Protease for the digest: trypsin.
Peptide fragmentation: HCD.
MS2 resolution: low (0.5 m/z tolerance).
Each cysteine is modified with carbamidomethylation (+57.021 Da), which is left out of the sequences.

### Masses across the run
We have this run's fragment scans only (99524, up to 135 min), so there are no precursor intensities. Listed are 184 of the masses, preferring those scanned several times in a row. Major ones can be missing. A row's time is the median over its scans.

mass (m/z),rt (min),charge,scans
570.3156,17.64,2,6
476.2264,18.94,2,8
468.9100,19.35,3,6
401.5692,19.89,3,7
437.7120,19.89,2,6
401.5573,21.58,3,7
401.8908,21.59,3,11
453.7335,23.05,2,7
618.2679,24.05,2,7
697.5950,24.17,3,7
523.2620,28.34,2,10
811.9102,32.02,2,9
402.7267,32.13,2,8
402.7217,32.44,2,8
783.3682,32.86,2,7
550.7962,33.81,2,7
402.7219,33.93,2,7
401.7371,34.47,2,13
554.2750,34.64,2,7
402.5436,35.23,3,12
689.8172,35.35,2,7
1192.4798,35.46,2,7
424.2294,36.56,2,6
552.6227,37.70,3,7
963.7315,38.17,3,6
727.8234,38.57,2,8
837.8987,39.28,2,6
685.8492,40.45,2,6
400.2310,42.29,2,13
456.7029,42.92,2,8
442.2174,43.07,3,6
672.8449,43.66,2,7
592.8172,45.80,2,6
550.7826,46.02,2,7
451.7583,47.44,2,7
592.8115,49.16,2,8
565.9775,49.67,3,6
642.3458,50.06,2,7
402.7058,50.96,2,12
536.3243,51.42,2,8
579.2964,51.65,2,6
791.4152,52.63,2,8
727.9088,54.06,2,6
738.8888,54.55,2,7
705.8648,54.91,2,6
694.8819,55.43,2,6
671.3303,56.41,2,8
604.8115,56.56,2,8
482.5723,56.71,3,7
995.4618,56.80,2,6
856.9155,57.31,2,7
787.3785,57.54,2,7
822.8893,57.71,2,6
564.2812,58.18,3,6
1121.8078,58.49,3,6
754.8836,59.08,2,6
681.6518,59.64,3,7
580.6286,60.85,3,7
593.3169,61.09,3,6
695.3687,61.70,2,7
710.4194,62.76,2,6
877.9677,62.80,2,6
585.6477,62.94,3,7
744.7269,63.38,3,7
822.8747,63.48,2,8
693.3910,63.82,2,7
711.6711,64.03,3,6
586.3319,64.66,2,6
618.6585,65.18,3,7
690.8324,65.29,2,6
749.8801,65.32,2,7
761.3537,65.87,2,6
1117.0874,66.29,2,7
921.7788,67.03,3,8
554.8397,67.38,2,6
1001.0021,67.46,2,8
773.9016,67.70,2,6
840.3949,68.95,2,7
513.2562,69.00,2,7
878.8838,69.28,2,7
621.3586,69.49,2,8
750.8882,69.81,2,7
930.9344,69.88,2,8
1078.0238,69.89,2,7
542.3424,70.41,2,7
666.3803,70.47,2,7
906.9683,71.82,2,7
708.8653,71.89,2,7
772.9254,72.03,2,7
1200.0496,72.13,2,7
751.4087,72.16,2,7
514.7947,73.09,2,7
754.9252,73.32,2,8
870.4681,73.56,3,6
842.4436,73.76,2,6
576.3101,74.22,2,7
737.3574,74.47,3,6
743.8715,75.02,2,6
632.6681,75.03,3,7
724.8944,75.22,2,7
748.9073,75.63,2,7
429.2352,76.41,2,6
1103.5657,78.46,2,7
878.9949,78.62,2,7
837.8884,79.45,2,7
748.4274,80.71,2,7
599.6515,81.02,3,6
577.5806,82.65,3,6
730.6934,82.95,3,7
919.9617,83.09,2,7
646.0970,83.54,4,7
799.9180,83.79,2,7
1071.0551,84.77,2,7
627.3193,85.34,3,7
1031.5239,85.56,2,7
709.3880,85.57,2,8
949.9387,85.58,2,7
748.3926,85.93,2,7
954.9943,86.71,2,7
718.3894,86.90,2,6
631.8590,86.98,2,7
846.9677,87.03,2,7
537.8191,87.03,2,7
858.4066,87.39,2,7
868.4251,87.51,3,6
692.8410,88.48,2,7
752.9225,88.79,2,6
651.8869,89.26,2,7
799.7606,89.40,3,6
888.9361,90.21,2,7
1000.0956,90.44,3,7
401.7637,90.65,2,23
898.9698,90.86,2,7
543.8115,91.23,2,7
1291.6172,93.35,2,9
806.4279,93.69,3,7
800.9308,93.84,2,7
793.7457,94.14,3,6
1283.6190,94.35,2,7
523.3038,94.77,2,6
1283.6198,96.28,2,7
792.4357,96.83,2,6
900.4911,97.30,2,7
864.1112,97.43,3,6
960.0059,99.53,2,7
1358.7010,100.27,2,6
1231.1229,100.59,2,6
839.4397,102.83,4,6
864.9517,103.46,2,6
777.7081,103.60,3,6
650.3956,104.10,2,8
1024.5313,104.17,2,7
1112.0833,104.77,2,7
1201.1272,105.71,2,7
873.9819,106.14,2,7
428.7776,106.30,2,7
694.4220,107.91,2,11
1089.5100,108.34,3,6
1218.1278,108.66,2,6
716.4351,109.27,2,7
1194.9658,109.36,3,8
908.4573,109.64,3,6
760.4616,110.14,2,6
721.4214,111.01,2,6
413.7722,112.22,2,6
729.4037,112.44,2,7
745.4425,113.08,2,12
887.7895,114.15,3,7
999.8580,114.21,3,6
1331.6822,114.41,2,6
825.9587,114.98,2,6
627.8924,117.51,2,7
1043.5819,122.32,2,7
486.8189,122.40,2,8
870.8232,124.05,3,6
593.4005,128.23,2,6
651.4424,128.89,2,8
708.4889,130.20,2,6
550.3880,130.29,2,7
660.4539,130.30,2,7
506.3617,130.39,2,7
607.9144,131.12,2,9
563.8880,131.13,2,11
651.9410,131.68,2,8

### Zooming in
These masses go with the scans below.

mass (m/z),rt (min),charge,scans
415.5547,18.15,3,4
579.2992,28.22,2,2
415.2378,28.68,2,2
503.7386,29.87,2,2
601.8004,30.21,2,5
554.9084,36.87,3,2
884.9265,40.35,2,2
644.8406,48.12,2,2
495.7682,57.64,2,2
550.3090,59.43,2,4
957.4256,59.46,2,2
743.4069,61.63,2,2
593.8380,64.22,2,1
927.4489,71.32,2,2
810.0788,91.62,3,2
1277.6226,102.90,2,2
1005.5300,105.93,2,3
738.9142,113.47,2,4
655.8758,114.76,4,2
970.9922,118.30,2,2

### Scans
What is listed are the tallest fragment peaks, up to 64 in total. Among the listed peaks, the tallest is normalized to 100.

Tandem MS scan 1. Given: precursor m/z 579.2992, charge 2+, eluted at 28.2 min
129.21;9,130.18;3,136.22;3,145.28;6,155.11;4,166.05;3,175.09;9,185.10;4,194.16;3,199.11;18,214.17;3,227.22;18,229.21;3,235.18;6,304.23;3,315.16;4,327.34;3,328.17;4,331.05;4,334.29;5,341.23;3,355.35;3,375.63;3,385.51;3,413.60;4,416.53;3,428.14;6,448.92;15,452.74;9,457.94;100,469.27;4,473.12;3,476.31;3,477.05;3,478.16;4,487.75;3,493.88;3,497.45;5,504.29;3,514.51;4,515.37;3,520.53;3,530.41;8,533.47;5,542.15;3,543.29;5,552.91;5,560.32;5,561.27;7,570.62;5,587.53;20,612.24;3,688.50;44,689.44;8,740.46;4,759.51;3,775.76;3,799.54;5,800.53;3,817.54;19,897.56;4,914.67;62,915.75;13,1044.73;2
Top hit: SGVPETGAQGVR 0.99
Peak assignments: 145.28 (b2), 175.09 (y1), 227.22 (b3-NH3), 341.23 (b4), 448.92 (y9-H2O++), 457.94 (y9++), 530.41 (y5), 587.53 (y6), 688.50 (y7), 689.44 (y7 isotope), 817.54 (y8), 897.56 (y9-NH3), 914.67 (y9), 915.75 (y9 isotope)

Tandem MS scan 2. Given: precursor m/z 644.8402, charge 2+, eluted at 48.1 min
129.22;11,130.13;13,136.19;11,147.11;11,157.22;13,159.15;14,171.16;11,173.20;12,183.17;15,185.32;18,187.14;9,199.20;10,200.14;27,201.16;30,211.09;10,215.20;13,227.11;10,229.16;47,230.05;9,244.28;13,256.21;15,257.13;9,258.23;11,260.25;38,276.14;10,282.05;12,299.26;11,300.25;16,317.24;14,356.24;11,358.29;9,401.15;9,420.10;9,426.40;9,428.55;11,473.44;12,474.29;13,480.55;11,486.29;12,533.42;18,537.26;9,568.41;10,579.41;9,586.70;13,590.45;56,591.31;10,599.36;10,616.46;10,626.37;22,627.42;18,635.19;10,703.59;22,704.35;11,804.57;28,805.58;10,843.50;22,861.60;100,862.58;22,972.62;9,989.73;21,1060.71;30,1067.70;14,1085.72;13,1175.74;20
Top hit: LDAQGTIGGTDIK 0.99
Peak assignments: 129.22 (y1-H2O), 147.11 (y1), 201.16 (a2), 229.16 (b2), 260.25 (y2), 300.25 (b3), 358.29 (y3-NH3), 533.42 (y5), 568.41 (b6-H2O), 590.45 (y6), 591.31 (y6 isotope), 703.59 (y7), 804.57 (y8), 805.58 (y8 isotope), 861.60 (y9), 862.58 (y9 isotope), 972.62 (y10-NH3), 989.73 (y10), 1060.71 (y11), 1175.74 (y12)

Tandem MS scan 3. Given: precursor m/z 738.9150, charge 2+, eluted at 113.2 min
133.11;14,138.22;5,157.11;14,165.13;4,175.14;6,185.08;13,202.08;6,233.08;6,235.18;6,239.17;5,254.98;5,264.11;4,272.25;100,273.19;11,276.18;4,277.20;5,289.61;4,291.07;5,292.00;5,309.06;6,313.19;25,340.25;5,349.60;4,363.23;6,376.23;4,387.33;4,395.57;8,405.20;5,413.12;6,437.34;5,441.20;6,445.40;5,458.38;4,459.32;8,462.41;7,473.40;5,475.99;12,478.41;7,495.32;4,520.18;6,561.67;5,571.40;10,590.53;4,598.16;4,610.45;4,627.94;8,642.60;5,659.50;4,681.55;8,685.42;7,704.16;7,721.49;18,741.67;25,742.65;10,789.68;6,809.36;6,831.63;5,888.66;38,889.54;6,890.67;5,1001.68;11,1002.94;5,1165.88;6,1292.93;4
Top hit: AIQYLFGLLADPR 0.99
Peak assignments: 157.11 (a2 or y1-H2O), 175.14 (y1), 185.08 (b2), 272.25 (y2), 313.19 (b3), 387.33 (y3), 441.20 (y4-NH3), 459.32 (b4-NH3), 571.40 (y5 or b5-H2O), 741.67 (y7), 742.65 (y7 isotope), 888.66 (y8), 1001.68 (y9), 1292.93 (y11)

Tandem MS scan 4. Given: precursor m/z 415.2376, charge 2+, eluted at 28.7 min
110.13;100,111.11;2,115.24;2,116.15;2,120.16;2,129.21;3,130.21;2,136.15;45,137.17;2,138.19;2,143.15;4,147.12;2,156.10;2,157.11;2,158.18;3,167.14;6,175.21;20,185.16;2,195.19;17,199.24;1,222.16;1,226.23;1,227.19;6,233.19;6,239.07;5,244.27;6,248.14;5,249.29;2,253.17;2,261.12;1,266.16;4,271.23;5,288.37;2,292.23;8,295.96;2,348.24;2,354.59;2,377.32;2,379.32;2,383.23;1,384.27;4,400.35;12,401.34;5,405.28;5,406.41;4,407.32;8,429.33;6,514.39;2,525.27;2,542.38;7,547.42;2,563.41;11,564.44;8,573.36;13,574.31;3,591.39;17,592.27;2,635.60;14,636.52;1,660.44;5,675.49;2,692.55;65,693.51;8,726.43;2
Top hit: HGAYLIR 0.99
Peak assignments: 136.15 (imm. Y), 158.18 (y1-NH3), 167.14 (a2), 175.21 (y1), 195.19 (b2), 248.14 (b3-H2O), 266.16 (b3), 271.23 (y2-NH3), 288.37 (y2), 384.27 (y3-NH3), 429.33 (b4), 542.38 (b5), 547.42 (y4-NH3), 635.60 (y5), 636.52 (y5 isotope), 692.55 (y6), 693.51 (y6 isotope)

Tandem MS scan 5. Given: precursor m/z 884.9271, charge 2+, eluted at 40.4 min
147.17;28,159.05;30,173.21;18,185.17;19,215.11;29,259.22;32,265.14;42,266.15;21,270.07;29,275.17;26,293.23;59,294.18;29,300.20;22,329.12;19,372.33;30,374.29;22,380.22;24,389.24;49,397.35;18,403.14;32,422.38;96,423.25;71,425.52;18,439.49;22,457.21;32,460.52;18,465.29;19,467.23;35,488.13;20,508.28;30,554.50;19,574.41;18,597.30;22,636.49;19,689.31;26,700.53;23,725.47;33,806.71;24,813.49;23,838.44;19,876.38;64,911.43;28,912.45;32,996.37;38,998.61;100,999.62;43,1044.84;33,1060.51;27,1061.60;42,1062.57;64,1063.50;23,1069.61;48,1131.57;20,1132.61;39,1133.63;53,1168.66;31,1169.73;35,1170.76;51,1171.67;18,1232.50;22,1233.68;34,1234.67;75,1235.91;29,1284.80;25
Top hit: GVGTGLNTASSSYNANQK 0.99
Peak assignments: 147.17 (y1), 275.17 (y2), 372.33 (b5), 389.24 (y3), 460.52 (y4), 467.23 (b6-H2O), 574.41 (y5), 700.53 (b8), 876.38 (precursor-H2O++), 911.43 (y8), 998.61 (y9), 999.62 (y9 isotope), 1069.61 (y10), 1170.76 (y11), 1171.67 (y11 isotope), 1284.80 (y12)

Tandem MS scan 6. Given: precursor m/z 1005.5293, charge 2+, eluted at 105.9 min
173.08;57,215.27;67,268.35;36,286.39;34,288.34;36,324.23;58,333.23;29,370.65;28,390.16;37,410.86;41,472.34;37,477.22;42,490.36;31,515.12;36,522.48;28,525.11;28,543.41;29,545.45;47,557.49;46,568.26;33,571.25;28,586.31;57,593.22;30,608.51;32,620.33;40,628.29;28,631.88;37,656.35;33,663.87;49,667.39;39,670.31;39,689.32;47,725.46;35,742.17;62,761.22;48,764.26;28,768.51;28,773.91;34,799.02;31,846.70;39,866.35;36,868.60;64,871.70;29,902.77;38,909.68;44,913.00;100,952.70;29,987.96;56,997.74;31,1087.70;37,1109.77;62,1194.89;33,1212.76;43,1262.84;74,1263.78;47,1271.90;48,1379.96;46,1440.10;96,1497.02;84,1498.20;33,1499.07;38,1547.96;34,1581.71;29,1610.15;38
Top hit: LTADLGPAYGYTVLLATDR 0.90
Peak assignments: 215.27 (b2), 268.35 (b3-H2O), 286.39 (b3), 543.41 (a6), 571.25 (b6), 871.70 (y8-NH3), 902.77 (b9), 1271.90 (y11), 1440.10 (y13), 1497.02 (y14), 1498.20 (y14 isotope), 1610.15 (y15)

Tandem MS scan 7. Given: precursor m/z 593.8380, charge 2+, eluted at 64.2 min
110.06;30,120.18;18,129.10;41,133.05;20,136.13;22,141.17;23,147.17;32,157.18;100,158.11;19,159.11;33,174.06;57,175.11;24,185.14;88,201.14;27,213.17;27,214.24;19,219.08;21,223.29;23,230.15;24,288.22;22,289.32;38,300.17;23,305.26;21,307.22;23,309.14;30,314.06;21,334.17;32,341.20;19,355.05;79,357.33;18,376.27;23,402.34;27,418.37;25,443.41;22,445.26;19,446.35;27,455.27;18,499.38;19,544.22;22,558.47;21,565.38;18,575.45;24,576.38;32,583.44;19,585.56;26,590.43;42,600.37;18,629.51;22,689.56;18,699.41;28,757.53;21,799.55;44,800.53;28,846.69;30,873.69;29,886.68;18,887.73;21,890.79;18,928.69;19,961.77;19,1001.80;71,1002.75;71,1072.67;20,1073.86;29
Top hit: IAESINIALDK 0.50
Peak assignments: 129.10 (y1-H2O), 147.17 (y1), 157.18 (a2), 185.14 (b2), 314.06 (b3), 357.33 (y3-H2O), 446.35 (y4), 873.69 (y8), 1002.75 (y9), 1073.86 (y10)

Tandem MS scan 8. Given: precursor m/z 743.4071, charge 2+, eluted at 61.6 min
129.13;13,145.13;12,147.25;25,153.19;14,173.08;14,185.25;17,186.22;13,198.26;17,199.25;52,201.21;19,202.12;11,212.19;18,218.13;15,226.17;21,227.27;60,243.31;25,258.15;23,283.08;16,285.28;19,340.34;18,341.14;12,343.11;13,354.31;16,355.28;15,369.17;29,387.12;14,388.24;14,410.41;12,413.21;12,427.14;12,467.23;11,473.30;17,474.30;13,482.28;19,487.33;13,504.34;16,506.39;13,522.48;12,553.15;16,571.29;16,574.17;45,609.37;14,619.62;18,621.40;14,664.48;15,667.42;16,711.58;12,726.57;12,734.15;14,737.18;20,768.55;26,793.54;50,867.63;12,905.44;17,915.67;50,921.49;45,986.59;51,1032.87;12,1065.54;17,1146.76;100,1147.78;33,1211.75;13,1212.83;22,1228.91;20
Top hit: LIIPQQEAYSPAR 0.99
Peak assignments: 199.25 (a2), 227.27 (b2), 340.34 (b3), 574.17 (y10++), 664.48 (y6), 793.54 (y7), 921.49 (y8), 1146.76 (y10), 1147.78 (y10 isotope)

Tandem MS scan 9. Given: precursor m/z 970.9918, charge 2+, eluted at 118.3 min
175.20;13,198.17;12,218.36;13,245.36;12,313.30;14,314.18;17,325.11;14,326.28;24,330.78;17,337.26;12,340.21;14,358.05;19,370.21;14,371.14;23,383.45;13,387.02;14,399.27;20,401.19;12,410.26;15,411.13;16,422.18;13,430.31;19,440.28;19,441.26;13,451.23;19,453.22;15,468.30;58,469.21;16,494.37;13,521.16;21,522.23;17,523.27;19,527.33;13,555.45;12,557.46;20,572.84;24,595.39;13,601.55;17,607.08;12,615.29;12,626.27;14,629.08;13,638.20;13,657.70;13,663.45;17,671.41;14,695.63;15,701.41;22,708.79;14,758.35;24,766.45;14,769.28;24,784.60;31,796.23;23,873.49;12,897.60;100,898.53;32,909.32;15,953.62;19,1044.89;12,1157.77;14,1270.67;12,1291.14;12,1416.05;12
Top hit: AEGLWNLFLPPASDPEGK 0.90
Peak assignments: 371.14 (b4), 430.31 (y4), 527.33 (y5-H2O), 557.46 (b5), 671.41 (b6), 766.45 (b7-H2O), 784.60 (b7), 897.60 (y9), 898.53 (y9 isotope), 1044.89 (b9), 1157.77 (y11), 1270.67 (y12)

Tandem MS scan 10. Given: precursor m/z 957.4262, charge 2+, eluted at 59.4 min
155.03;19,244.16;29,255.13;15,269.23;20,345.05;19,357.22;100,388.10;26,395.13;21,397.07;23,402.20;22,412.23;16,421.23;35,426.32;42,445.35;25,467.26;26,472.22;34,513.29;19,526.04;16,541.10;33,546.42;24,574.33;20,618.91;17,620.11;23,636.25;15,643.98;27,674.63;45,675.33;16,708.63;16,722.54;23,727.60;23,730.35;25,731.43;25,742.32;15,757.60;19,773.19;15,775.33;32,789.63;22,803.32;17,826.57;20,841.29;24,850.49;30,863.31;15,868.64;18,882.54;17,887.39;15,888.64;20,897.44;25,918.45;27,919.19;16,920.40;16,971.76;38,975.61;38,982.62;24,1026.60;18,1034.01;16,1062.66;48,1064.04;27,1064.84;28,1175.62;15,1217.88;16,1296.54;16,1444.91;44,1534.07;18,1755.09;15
Top hit: unidentified

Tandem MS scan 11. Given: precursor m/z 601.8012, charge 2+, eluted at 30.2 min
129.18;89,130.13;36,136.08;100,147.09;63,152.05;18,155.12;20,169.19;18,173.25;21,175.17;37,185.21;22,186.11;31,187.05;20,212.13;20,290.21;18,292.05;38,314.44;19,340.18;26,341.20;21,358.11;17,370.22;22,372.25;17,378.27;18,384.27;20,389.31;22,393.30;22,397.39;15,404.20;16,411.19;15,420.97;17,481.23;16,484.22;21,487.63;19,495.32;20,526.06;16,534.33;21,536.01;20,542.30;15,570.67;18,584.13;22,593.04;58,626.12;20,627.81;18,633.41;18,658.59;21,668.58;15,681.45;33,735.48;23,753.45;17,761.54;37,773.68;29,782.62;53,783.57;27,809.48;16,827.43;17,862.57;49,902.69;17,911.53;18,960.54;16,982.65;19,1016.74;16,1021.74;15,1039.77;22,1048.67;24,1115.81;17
Top hit: YGAETFHHLK 0.99
Peak assignments: 129.18 (y1-H2O), 147.09 (y1), 292.05 (b3), 393.30 (a4), 397.39 (y3), 534.33 (y4), 593.04 (precursor-H2O++), 681.45 (y5), 782.62 (y6), 783.57 (y6 isotope), 911.53 (y7), 982.65 (y8), 1039.77 (y9)

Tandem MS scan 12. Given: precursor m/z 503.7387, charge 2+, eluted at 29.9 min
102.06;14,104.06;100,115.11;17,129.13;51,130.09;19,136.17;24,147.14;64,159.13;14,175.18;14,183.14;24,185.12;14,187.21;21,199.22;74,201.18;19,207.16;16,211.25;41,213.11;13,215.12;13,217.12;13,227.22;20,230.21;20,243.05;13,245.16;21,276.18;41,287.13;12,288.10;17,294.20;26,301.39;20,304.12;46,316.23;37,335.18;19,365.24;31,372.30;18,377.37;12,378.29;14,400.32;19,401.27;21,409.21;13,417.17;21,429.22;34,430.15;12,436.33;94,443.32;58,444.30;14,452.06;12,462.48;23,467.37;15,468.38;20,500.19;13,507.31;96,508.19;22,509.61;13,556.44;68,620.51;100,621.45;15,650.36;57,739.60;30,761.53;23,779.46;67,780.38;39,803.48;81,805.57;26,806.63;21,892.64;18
Top hit: unidentified

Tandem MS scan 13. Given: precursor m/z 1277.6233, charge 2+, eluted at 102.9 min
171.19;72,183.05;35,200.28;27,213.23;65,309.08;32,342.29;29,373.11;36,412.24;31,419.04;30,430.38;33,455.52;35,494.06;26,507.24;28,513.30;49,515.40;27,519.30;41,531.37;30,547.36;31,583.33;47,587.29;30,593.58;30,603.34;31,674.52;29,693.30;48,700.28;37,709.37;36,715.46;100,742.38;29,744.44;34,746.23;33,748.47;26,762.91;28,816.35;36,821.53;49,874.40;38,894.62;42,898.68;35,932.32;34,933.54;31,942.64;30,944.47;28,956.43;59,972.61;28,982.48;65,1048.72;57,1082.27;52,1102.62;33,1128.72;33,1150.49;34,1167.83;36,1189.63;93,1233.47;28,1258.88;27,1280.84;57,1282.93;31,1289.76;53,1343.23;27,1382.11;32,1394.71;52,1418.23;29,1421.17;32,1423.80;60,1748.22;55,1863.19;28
Top hit: none found

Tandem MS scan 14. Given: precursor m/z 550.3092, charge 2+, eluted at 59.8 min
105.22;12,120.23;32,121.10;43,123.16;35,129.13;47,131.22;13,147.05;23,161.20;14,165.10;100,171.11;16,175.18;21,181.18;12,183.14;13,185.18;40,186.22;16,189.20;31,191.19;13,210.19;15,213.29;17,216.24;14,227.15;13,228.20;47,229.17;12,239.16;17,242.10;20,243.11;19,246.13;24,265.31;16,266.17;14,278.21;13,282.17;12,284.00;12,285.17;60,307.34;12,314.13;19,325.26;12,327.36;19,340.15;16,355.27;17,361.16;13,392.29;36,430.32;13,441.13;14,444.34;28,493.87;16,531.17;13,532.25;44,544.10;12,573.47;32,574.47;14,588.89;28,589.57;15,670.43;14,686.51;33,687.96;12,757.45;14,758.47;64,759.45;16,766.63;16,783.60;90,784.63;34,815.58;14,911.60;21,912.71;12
Top hit: TSGAPLEGLVR 0.95
Peak assignments: 161.20 (a2), 171.11 (b2-H2O), 175.18 (y1), 189.20 (b2), 228.20 (b3-H2O), 246.13 (b3), 392.29 (y7++), 444.34 (y4), 573.47 (y5), 574.47 (y5 isotope), 686.51 (y6), 783.60 (y7), 784.63 (y7 isotope), 911.60 (y9), 912.71 (y9 isotope)

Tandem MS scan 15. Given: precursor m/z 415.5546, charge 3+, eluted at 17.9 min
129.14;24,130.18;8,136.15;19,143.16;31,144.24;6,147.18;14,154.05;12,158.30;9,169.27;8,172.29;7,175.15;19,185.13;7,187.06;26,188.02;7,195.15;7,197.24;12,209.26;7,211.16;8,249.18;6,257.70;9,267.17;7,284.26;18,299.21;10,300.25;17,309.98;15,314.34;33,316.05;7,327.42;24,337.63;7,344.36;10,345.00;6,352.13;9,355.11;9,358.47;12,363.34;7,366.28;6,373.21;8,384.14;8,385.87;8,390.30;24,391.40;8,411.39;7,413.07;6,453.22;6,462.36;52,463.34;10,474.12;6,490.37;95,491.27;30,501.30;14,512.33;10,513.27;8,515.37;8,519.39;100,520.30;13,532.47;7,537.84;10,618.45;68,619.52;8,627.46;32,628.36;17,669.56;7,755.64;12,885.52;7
Top hit: RVAYHVENTR 0.99
Peak assignments: 136.15 (imm. Y), 175.15 (y1), 309.98 (y5++), 314.34 (b5++), 327.42 (b3), 390.30 (y3), 391.40 (y3 isotope), 462.36 (a4), 490.37 (b4), 491.27 (b4 isotope), 501.30 (y4-H2O), 519.39 (y4), 520.30 (y4 isotope), 618.45 (y5), 619.52 (y5 isotope), 627.46 (b5), 628.36 (b5 isotope), 755.64 (y6)

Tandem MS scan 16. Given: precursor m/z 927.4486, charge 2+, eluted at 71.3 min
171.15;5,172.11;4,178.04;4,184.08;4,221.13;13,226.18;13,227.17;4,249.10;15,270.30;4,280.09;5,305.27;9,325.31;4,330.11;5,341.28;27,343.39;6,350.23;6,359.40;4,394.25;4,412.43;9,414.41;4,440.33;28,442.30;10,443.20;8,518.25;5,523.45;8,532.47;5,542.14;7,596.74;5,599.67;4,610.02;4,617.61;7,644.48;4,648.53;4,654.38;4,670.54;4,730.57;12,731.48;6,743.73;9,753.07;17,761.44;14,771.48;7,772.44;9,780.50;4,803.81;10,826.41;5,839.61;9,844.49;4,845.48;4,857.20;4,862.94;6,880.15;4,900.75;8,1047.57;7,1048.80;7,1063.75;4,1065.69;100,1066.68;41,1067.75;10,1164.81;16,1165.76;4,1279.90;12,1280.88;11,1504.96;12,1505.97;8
Top hit: TFTPQDVPEGSYNLTGK 0.99
Peak assignments: 221.13 (a2), 249.10 (b2), 305.27 (y3), 350.23 (b3), 532.47 (y5), 753.07 (y14++), 761.44 (a7), 771.48 (b7-H2O), 772.44 (b7-NH3), 803.81 (y15++), 839.61 (y8), 1047.57 (y10-H2O), 1065.69 (y10), 1066.68 (y10 isotope), 1164.81 (y11), 1165.76 (y11 isotope), 1279.90 (y12), 1280.88 (y12 isotope), 1504.96 (y14), 1505.97 (y14 isotope)

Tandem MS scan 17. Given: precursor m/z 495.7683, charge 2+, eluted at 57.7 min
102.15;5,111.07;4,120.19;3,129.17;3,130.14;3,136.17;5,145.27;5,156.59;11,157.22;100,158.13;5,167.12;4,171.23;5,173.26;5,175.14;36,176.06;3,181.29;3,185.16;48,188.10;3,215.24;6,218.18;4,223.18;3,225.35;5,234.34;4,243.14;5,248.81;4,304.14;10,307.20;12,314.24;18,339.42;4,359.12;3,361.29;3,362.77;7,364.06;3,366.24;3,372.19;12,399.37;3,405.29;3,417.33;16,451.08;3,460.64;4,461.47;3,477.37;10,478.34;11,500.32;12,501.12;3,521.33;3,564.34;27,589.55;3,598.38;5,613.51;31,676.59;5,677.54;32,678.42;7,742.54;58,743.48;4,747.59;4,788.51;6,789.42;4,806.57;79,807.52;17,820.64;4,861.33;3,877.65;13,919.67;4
Top hit: ALELM(ox)IER 0.99
Peak assignments: 157.22 (a2), 167.12 (b2-H2O), 175.14 (y1), 185.16 (b2), 304.14 (y2), 314.24 (b3), 417.33 (y3), 564.34 (y4), 677.54 (y5), 678.42 (y5 isotope), 806.57 (y6), 807.52 (y6 isotope), 919.67 (y7)

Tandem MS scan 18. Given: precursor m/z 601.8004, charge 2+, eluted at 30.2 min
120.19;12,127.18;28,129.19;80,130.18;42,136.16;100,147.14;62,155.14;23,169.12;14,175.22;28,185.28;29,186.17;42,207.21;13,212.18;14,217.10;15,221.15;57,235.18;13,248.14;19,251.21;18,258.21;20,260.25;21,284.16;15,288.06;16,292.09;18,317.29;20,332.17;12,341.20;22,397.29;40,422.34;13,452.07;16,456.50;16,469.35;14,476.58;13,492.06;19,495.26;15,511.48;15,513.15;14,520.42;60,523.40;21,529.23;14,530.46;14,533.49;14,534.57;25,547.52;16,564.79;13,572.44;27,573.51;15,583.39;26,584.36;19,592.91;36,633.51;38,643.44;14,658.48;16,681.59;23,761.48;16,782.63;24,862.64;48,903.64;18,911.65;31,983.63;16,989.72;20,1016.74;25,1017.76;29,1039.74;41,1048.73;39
The same precursor as scan 11 and at about the same time. The peaks in common include scan 11's y1, y3, y4, y5, y6, y7 and y9.
Top hit: YGAETFHHLK 0.99
Peak assignments: 120.19 (imm. F), 129.19 (y1-H2O), 147.14 (y1), 221.15 (b2), 260.25 (y2), 397.29 (y3), 456.50 (y7++), 492.06 (y8++), 520.42 (y9++), 534.57 (y4), 592.91 (precursor-H2O++), 681.59 (y5), 782.63 (y6), 911.65 (y7), 1039.74 (y9)

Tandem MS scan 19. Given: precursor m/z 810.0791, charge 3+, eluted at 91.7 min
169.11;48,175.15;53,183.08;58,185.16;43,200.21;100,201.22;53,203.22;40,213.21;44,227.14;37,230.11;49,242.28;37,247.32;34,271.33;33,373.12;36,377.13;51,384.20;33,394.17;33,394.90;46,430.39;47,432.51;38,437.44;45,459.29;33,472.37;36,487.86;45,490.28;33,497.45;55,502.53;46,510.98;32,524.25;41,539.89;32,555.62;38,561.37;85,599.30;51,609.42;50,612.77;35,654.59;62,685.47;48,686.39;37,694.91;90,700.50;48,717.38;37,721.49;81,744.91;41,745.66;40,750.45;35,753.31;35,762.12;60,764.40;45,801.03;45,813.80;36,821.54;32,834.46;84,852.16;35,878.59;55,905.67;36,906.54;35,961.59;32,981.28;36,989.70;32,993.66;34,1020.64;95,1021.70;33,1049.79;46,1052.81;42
Top hit: VLHSLKEEGIDSVDALCALSDR with an M+1 precursor 0.99
Peak assignments: 175.15 (y1), 185.16 (a2), 213.21 (b2), 377.13 (y3), 490.28 (y4), 497.45 (b9++), 561.37 (y5), 721.49 (y6), 762.12 (b14++), 834.46 (y7), 905.67 (y8), 993.66 (b9), 1020.64 (y9), 1021.70 (y9 isotope)

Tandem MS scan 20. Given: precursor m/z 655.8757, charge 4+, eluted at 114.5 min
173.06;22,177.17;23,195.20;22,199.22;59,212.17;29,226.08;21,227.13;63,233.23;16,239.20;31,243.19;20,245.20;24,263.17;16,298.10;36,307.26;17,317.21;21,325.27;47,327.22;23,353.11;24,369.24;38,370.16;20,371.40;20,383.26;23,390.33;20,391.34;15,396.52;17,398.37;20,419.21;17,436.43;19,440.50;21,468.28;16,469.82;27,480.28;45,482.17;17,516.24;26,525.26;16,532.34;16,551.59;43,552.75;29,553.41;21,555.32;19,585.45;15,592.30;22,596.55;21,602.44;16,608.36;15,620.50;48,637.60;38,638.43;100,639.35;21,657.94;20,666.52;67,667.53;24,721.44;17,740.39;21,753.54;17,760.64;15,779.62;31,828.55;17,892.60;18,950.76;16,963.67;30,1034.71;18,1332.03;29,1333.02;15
Top hit: LLPQVSLITPNLPEAAALLDAPHAR 0.99
Peak assignments: 199.22 (a2), 227.13 (b2), 383.26 (y3), 390.33 (y7++), 480.28 (y4), 551.59 (y5 or b5), 620.50 (b6-H2O), 638.43 (b6), 639.35 (b6 isotope), 666.52 (y6), 667.53 (y6 isotope), 779.62 (y7), 828.55 (y16++), 892.60 (y8), 963.67 (y9), 1034.71 (y10), 1332.03 (y13), 1333.02 (y13 isotope)

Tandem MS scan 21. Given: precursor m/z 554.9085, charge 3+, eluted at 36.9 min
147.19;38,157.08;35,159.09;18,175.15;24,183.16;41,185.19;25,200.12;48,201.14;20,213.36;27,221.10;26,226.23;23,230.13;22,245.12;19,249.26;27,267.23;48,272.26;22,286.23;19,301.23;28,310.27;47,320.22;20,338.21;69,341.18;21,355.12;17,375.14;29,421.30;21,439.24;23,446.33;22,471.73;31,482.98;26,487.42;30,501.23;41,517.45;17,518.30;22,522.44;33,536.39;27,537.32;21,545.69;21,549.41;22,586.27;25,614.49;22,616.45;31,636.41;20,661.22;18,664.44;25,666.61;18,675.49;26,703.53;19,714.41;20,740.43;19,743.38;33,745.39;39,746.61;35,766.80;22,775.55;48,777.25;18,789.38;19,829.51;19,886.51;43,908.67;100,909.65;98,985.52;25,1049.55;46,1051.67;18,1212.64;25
Top hit: IAEHYYGDQM(ox)EYK 0.99
Peak assignments: 147.19 (y1), 157.08 (a2), 185.19 (b2), 226.23 (b4++), 286.23 (a3), 310.27 (y2), 421.30 (y3-H2O), 439.24 (y3), 586.27 (y4), 614.49 (b5), 675.49 (y10++), 714.41 (y5), 775.55 (y12++), 777.25 (b6), 829.51 (y6), 886.51 (y7), 1049.55 (y8), 1212.64 (y9)

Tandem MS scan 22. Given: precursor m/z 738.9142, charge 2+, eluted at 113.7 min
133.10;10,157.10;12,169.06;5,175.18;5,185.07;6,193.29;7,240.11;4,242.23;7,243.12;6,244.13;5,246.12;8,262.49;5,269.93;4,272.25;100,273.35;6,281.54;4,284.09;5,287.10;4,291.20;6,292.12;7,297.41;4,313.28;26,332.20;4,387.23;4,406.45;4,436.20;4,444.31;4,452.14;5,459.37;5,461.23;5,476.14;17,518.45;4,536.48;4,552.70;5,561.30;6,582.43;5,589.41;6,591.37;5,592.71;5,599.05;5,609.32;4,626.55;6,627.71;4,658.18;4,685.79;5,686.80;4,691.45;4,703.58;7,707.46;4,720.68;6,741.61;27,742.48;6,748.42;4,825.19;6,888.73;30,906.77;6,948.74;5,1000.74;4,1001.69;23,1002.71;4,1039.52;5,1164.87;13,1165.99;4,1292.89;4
The same precursor as scan 3. The peaks in common include scan 3's b3, y1, y2, y3, y7, y8, y9 and y11.
Top hit: AIQYLFGLLADPR 0.99
Peak assignments: 157.10 (a2 or y1-H2O), 175.18 (y1), 185.07 (b2), 272.25 (y2), 313.28 (b3), 387.23 (y3), 459.37 (b4-NH3), 476.14 (b4), 561.30 (a5), 589.41 (b5), 703.58 (y12++), 741.61 (y7), 742.48 (y7 isotope), 888.73 (y8), 906.77 (b8), 1001.69 (y9), 1164.87 (y10), 1165.99 (y10 isotope), 1292.89 (y11)

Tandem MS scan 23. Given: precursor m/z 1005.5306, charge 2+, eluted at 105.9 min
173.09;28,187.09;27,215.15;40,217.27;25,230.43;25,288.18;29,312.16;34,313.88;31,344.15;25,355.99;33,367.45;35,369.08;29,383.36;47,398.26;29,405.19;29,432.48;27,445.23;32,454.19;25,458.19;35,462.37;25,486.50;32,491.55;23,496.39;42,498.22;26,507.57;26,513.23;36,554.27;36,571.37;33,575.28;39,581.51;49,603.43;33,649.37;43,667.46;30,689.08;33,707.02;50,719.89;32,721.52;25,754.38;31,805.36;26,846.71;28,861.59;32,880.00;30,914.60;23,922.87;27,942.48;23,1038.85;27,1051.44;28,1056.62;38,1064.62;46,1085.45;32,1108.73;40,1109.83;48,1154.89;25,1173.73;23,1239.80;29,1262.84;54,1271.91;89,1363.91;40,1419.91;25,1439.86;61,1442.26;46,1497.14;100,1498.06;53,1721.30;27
Same precursor as scan 6 and at about the same time. The peaks in common include scan 6's b2, b6, y11, y13 and y14.
Top hit: LTADLGPAYGYTVLLATDR 0.99
Peak assignments: 187.09 (a2), 215.15 (b2), 383.36 (b4-H2O), 462.37 (y4), 496.39 (b5-H2O), 571.37 (b6), 575.28 (y5), 721.52 (b8-H2O), 1051.44 (y9), 1108.73 (y10), 1271.91 (y11), 1439.86 (y13), 1497.14 (y14), 1498.06 (y14 isotope)

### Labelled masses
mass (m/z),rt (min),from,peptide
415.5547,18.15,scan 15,RVAYHVENTR
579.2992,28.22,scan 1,SGVPETGAQGVR
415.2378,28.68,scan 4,HGAYLIR
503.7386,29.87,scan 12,no label
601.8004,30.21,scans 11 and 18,YGAETFHHLK
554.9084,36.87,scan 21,IAEHYYGDQM(ox)EYK
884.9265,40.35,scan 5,GVGTGLNTASSSYNANQK
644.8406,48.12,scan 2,LDAQGTIGGTDIK
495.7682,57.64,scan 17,ALELM(ox)IER
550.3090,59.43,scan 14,TSGAPLEGLVR
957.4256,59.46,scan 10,no label
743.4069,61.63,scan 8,LIIPQQEAYSPAR
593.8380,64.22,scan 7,IAESINIALDK (uncertain)
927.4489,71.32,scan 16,TFTPQDVPEGSYNLTGK
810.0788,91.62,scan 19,VLHSLKEEGIDSVDALCALSDR with an M+1 precursor
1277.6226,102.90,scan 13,no label
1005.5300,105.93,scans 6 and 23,LTADLGPAYGYTVLLATDR
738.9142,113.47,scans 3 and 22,AIQYLFGLLADPR
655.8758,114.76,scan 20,LLPQVSLITPNLPEAAALLDAPHAR
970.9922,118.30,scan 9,AEGLWNLFLPPASDPEGK